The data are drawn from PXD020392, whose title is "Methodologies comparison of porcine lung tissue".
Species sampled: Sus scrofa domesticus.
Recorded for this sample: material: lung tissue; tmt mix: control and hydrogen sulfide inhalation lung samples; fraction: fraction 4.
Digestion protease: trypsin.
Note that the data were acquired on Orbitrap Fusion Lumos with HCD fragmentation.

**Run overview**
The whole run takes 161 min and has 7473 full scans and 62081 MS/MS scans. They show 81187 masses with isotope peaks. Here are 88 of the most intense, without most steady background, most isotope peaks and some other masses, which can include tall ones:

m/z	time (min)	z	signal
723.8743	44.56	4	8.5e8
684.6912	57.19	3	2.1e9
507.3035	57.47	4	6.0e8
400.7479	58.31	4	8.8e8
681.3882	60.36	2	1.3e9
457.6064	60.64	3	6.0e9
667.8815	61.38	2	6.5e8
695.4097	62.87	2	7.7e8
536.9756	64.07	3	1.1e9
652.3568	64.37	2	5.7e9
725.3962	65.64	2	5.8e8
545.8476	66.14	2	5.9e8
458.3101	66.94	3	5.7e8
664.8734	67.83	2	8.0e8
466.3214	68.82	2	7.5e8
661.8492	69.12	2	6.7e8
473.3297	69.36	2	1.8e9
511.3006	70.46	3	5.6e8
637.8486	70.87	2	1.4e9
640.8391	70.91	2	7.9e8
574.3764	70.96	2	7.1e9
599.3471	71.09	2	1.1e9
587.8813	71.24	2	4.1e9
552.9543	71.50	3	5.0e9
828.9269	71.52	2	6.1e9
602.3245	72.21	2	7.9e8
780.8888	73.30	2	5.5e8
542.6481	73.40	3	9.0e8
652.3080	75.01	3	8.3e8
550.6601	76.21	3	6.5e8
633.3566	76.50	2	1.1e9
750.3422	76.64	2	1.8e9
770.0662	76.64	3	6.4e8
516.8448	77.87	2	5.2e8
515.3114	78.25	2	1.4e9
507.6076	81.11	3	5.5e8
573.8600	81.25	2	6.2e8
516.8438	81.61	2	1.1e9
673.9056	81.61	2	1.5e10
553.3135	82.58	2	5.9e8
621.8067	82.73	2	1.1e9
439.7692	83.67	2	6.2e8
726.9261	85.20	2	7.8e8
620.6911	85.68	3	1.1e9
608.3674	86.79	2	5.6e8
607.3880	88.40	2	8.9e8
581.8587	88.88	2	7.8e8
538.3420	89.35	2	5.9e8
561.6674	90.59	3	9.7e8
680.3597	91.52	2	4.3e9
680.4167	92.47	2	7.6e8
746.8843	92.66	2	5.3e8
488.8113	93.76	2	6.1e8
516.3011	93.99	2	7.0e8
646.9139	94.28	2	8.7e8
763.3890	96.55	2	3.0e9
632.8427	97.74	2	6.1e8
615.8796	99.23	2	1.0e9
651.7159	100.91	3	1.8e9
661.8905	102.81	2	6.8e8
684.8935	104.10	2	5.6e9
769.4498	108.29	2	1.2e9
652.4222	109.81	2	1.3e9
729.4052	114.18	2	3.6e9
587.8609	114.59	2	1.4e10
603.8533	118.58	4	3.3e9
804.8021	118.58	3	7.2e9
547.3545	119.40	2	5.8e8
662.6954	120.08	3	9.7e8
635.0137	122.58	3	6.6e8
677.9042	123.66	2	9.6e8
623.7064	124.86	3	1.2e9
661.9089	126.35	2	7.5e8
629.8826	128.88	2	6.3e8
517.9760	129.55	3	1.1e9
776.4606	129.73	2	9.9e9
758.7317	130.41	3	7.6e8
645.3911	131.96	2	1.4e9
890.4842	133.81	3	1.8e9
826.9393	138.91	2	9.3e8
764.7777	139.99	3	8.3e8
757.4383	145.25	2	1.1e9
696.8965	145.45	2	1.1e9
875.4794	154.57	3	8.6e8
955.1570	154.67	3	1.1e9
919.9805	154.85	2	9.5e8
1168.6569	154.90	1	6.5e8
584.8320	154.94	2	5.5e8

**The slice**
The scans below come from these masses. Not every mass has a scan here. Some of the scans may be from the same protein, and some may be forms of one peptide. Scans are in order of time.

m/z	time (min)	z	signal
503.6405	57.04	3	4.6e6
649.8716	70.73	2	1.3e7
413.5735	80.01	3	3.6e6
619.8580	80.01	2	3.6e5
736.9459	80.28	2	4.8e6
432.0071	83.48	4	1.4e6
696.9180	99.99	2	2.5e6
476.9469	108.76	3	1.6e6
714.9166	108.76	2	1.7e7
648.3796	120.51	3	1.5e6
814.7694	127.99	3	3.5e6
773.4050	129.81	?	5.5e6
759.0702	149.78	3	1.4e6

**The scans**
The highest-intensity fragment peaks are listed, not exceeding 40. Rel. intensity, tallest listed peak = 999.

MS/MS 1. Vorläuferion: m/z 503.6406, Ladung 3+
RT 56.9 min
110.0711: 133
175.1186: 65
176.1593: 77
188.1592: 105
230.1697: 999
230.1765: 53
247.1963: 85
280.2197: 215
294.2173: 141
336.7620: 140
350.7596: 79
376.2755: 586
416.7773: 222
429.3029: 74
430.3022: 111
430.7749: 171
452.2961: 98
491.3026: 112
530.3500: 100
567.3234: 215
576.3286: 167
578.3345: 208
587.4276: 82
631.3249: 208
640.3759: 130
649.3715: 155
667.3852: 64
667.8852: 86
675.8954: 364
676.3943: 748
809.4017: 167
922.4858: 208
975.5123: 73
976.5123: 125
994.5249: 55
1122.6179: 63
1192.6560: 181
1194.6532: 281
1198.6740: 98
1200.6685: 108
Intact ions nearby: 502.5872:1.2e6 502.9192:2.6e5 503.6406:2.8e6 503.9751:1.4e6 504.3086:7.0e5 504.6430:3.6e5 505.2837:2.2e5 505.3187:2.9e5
Likeliest peptide: (+229.16)-K(+229.16)LC(+57.02)ASDK(+229.16) 0.99
Peak identities: {"230.17": "intact tag", "294.22": "b(1)(2+)", "350.76": "b(2)(2+)", "376.28": "y(1)", "430.77": "b(3)(2+)", "491.30": "y(2)", "567.32": "b(6)(2+)", "578.33": "y(3)", "587.43": "b(1)", "649.37": "y(4)", "809.40": "y(5)", "922.49": "y(6)"}

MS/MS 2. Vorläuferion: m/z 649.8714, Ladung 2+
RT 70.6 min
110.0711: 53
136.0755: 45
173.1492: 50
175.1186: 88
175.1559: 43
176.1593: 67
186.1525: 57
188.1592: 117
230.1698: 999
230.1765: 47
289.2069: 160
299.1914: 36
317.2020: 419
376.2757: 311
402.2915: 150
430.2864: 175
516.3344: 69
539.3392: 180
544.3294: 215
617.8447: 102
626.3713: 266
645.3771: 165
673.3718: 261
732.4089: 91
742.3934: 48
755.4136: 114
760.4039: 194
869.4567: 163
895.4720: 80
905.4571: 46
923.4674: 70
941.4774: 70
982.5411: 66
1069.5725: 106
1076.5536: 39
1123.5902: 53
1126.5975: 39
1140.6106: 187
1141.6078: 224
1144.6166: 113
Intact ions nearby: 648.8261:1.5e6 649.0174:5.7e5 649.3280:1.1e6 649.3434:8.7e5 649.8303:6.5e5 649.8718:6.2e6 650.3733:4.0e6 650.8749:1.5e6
Likeliest peptide: (+229.16)-SINESYK(+229.16) 0.99
Peak identities: {"136.08": "Imm-Y", "230.17": "intact tag", "289.21": "a(1)", "317.20": "b(1)", "376.28": "y(1)", "402.29": "a(2)", "430.29": "b(2)", "516.33": "a(3)", "539.34": "y(2)", "544.33": "b(3)", "626.37": "y(3)", "645.38": "a(4)", "673.37": "b(4)", "732.41": "a(5)", "742.39": "b(5)-H2O", "755.41": "y(4)", "760.40": "b(5)", "869.46": "y(5)", "895.47": "a(6)", "905.46": "b(6)-H2O", "923.47": "b(6)", "982.54": "y(6)"}

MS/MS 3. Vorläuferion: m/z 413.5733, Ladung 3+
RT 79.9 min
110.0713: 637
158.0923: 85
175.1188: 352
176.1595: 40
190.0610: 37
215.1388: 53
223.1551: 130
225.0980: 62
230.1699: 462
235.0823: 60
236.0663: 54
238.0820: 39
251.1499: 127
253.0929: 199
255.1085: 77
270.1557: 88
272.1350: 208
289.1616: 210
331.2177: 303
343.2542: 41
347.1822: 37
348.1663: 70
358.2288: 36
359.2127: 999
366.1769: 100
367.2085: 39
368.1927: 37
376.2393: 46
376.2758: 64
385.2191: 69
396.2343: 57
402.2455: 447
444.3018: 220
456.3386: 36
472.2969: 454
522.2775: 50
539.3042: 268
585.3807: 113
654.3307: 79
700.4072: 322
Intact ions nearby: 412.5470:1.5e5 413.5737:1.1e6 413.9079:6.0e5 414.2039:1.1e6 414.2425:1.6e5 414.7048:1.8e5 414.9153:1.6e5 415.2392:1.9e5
Likeliest peptide: (+229.16)-EILDHLNR 0.99
Peak identities: {"110.07": "Imm-H", "158.09": "y(1)-NH3", "175.12": "y(1)", "223.16": "int. HL-CO", "225.10": "int. DH-CO", "230.17": "intact tag", "251.15": "int. HL", "253.09": "int. DH", "270.16": "y(4)(2+)", "272.14": "y(2)-NH3", "289.16": "y(2)", "331.22": "a(1)", "359.21": "b(1)", "366.18": "int. LDH", "385.22": "y(3)-NH3", "402.25": "y(3)", "444.30": "a(2)", "472.30": "b(2)", "522.28": "y(4)-NH3", "539.30": "y(4)", "585.38": "b(3)", "654.33": "y(5)", "700.41": "b(4)"}

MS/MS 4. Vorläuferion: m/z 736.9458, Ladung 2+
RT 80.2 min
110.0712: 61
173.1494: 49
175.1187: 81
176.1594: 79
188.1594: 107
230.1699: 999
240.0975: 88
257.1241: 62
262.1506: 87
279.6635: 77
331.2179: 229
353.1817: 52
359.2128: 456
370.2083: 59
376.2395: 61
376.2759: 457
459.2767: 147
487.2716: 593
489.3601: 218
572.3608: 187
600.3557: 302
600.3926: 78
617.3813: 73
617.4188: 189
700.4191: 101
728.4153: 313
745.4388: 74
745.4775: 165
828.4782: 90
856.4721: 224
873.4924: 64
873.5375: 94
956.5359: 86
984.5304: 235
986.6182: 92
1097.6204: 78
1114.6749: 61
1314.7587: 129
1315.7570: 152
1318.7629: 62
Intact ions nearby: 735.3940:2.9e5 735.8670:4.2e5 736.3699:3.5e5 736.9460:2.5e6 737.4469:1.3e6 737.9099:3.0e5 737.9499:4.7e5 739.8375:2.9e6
Likeliest peptide: (+229.16)-EQLQQQLK(+229.16) 0.99
Peak identities: {"230.17": "intact tag", "257.12": "int. QQ", "331.22": "a(1)", "359.21": "b(1)", "370.21": "int. QLQ", "376.28": "y(1)", "459.28": "a(2)", "487.27": "b(2)", "489.36": "y(2)", "572.36": "a(3)", "600.36": "b(3)", "600.39": "y(3)-NH3", "617.42": "y(3)", "700.42": "a(4)", "728.42": "b(4)", "745.48": "y(4)", "828.48": "a(5)", "856.47": "b(5)", "873.54": "y(5)", "956.54": "a(6)", "984.53": "b(6)", "986.62": "y(6)", "1097.62": "b(7)", "1114.67": "y(7)"}

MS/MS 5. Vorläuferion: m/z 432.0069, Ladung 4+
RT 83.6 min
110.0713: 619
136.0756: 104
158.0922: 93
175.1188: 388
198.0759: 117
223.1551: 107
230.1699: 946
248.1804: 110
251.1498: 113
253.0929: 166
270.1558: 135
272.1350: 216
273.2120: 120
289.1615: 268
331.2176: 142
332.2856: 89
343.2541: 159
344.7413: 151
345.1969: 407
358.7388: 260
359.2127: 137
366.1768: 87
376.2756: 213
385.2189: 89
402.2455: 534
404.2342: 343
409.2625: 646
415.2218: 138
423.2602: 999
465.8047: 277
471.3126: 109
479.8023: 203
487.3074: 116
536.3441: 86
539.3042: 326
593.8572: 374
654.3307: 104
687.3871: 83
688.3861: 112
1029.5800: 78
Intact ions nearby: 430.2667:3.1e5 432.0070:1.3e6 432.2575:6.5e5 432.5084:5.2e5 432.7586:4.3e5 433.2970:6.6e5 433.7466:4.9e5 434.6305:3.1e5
Relative to scan 3, this peptide measures about 486.30 Da heavier. Shared peaks include that scan's b(1), y(1), y(2), y(3), y(4), y(4)(2+) and y(5).
Likeliest peptide: (+229.16)-EK(+229.16)EILDHLNR 0.99
Peak identities: {"110.07": "Imm-H", "158.09": "y(1)-NH3", "175.12": "y(1)", "223.16": "int. HL-CO", "230.17": "intact tag", "251.15": "int. HL", "253.09": "int. DH", "270.16": "y(4)(2+)", "272.14": "y(2)-NH3", "289.16": "y(2)", "331.22": "a(1)", "358.74": "b(2)(2+)", "359.21": "b(1)", "366.18": "int. LDH", "385.22": "y(3)-NH3", "402.25": "y(3)", "423.26": "b(3)(2+)", "479.80": "b(4)(2+)", "487.31": "int. K(+229.16)E", "536.34": "b(5)(2+)", "539.30": "y(4)", "593.86": "b(6)(2+)", "654.33": "y(5)"}

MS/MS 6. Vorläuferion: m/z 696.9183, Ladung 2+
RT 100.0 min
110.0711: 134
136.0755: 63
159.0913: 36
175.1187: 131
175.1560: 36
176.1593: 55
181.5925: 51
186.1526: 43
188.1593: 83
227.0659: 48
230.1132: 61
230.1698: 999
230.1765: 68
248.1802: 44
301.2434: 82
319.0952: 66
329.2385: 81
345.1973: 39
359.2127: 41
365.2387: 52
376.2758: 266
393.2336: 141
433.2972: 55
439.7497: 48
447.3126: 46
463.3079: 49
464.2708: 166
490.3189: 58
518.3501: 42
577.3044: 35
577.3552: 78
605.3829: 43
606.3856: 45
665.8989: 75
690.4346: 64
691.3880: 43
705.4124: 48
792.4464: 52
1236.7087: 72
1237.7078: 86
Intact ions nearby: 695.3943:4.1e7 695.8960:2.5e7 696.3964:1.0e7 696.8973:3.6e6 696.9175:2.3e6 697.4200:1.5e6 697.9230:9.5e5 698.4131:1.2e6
Likeliest peptide: (+229.16)-VSC(+57.02)IVSAAK(+229.16) 0.99
Peak identities: {"230.17": "intact tag", "301.24": "a(1)", "329.24": "b(1)", "376.28": "y(1)", "447.31": "y(2)", "518.35": "y(3)", "605.38": "y(4)"}

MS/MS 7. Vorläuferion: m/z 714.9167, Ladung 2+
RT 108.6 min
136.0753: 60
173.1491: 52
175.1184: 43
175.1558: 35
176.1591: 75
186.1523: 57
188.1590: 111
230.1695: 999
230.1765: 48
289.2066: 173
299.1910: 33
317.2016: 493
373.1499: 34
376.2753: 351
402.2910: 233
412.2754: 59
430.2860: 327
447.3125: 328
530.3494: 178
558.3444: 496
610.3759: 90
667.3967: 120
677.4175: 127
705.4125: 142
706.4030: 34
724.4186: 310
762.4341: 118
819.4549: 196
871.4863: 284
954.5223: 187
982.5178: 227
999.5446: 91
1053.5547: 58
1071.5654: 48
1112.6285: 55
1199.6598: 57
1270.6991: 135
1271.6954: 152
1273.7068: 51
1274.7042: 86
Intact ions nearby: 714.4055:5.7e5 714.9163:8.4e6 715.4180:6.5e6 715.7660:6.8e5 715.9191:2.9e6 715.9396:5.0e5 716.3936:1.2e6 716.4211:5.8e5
Likeliest peptide: (+229.16)-SLQFGGYAK(+229.16) 0.99
Peak identities: {"136.08": "Imm-Y", "230.17": "intact tag", "289.21": "a(1)", "317.20": "b(1)", "376.28": "y(1)", "402.29": "a(2)", "412.28": "b(2)-H2O", "430.29": "b(2)", "447.31": "y(2)", "530.35": "a(3)", "558.34": "b(3)", "610.38": "y(3)", "667.40": "y(4)", "677.42": "a(4)", "705.41": "b(4)", "706.40": "prec-NH3(2+)", "724.42": "y(5)", "762.43": "b(5)", "819.45": "b(6)", "871.49": "y(6)", "954.52": "a(7)", "982.52": "b(7)", "999.54": "y(7)", "1053.55": "b(8)", "1112.63": "y(8)"}

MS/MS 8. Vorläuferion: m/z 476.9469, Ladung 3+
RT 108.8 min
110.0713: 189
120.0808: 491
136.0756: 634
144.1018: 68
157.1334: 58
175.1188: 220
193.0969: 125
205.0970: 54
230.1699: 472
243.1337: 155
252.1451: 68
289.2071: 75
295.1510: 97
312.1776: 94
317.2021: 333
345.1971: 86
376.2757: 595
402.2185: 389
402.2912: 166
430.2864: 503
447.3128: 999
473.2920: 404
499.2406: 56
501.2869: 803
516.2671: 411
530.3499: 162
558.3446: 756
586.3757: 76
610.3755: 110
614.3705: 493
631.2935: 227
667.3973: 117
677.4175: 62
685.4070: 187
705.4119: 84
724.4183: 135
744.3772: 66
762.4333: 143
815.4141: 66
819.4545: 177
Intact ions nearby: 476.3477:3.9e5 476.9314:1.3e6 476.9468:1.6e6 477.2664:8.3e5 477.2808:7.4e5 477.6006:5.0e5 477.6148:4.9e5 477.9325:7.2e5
Same neutral mass as scan 7, at another charge and at about the same time. The peaks in common include that scan's b(4), b(5), b(6), y(1), y(2), y(3), y(4) and y(5).
Likeliest peptide: (+229.16)-SLQFGGYAK(+229.16) 0.99
Peak identities: {"120.08": "Imm-F", "136.08": "Imm-Y", "205.10": "int. FG", "230.17": "intact tag", "289.21": "a(1)", "317.20": "b(1)", "376.28": "y(1)", "402.29": "a(2)", "430.29": "b(2)", "447.31": "y(2)", "530.35": "a(3)", "558.34": "b(3)", "610.38": "y(3)", "667.40": "y(4)", "677.42": "a(4)", "705.41": "b(4)", "724.42": "y(5)", "762.43": "b(5)", "819.45": "b(6)"}

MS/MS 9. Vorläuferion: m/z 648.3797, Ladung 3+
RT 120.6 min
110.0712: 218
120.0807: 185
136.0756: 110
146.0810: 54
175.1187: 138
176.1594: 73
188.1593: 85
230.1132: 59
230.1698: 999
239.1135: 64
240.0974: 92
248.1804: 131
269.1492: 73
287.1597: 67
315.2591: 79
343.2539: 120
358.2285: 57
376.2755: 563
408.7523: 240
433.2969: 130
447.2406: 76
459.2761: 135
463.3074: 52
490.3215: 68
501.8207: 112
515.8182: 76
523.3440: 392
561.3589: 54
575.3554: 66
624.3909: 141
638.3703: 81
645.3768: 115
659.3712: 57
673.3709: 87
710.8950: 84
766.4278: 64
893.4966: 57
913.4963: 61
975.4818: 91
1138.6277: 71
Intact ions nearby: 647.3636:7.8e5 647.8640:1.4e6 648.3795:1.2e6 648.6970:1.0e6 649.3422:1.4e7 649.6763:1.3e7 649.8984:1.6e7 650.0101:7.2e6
Likeliest peptide: (+229.16)-NK(+229.16)DTLFQDFK(+229.16) 0.99
Peak identities: {"120.08": "Imm-F", "230.17": "intact tag", "376.28": "y(1)", "408.75": "b(3)(2+)", "459.28": "b(4)(2+)", "515.82": "b(5)(2+)", "523.34": "y(2)", "638.37": "y(3)", "710.90": "b(8)(2+)", "766.43": "y(4)", "913.50": "y(5)"}

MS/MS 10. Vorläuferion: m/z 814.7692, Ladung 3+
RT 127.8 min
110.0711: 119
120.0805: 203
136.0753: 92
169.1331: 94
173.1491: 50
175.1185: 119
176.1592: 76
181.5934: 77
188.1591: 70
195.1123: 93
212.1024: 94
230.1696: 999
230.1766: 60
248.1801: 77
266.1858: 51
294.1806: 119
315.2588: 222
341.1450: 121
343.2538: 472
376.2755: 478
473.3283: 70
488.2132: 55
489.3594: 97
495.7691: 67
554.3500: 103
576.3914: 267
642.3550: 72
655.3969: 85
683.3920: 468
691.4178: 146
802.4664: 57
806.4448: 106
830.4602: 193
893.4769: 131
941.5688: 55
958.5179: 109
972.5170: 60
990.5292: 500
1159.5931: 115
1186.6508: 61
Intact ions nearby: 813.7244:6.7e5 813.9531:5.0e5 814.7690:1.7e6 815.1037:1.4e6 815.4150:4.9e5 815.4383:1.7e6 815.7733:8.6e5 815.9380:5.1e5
Likeliest peptide: (+229.16)-IPNEFQSNPPVPSDDSIK(+229.16) 0.99
Peak identities: {"120.08": "Imm-F", "195.11": "int. PP", "212.10": "int. PN", "230.17": "intact tag", "294.18": "int. PPV", "315.26": "a(1)", "341.15": "int. PNE", "343.25": "b(1)", "376.28": "y(1)", "488.21": "int. PNEF", "489.36": "y(2)", "495.77": "y(7)(2+)", "554.35": "b(3)", "576.39": "y(3)", "642.36": "y(10)(2+)", "655.40": "a(4)", "683.39": "b(4)", "691.42": "y(4)", "802.47": "a(5)", "806.44": "y(5)", "830.46": "b(5)", "893.48": "y(6)", "958.52": "b(6)", "972.52": "y(7)-H2O", "990.53": "y(7)", "1159.59": "b(8)", "1186.65": "y(9)"}

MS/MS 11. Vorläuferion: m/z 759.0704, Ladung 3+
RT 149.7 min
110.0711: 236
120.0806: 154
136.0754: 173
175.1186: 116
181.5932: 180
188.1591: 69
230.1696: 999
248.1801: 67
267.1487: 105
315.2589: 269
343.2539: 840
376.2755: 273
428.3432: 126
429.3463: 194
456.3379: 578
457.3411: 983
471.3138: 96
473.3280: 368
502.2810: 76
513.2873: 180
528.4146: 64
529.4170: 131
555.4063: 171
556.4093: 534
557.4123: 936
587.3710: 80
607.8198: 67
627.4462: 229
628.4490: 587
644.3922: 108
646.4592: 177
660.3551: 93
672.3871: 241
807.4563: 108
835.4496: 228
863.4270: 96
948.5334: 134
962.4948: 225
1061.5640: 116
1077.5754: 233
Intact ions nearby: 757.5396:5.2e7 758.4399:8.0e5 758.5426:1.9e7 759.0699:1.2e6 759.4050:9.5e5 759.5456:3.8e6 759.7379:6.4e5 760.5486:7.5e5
Likeliest peptide: (+229.16)-GGTGLGYLEHVVVMEEISR 0.99
Peak identities: {"110.07": "Imm-H", "136.08": "Imm-Y", "175.12": "y(1)", "230.17": "intact tag", "502.28": "b(4)", "607.82": "b(10)(2+)", "644.39": "a(6)", "672.39": "b(6)", "807.46": "a(7)", "835.45": "b(7)", "863.43": "y(7)", "948.53": "b(8)", "962.49": "y(8)", "1061.56": "y(9)", "1077.58": "b(9)"}

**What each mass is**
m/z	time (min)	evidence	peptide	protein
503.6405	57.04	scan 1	(+229.16)-K(+229.16)LC(+57.02)ASDK(+229.16)	MYO1D
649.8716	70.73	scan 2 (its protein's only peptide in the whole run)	(+229.16)-SINESYK(+229.16)	PPT1 (rests on one peptide)
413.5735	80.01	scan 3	(+229.16)-EILDHLNR	PH domain-containing protein (A0A8D1P248)
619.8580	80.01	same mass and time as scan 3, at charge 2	(+229.16)-EILDHLNR	PH domain-containing protein (A0A8D1P248)
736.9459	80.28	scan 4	(+229.16)-EQLQQQLK(+229.16)	PH domain-containing protein (A0A8D1P248)
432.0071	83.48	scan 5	(+229.16)-EK(+229.16)EILDHLNR	PH domain-containing protein (A0A8D1P248)
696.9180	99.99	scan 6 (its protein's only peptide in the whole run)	(+229.16)-VSC(+57.02)IVSAAK(+229.16)	Actin filament-associated protein 1-like 2 (A0A8D1MTR5) (rests on one peptide)
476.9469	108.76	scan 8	(+229.16)-SLQFGGYAK(+229.16)	HEBP1
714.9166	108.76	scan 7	(+229.16)-SLQFGGYAK(+229.16)	HEBP1
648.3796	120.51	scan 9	(+229.16)-NK(+229.16)DTLFQDFK(+229.16)	MYO1D
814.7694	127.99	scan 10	(+229.16)-IPNEFQSNPPVPSDDSIK(+229.16)	HEBP1
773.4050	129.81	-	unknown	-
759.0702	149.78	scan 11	(+229.16)-GGTGLGYLEHVVVMEEISR	KNSTRN

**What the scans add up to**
- Scans 1 and 9: 2 peptides of Unconventional myosin-Id (MYO1D, A0A0B8RTG1). These scans cover residues 489-495 and 523-532 of its 1006 residues.
- Scans 3, 4 and 5: 3 peptides of PH domain-containing protein (A0A8D1P248). These scans cover residues 670-679 and 729-736 of its 1367 residues.
- Scans 7, 8 and 10: 2 peptides of Heme-binding protein 1 (HEBP1, Q5ISC6). These scans cover residues 104-121 and 132-140 of its 189 residues.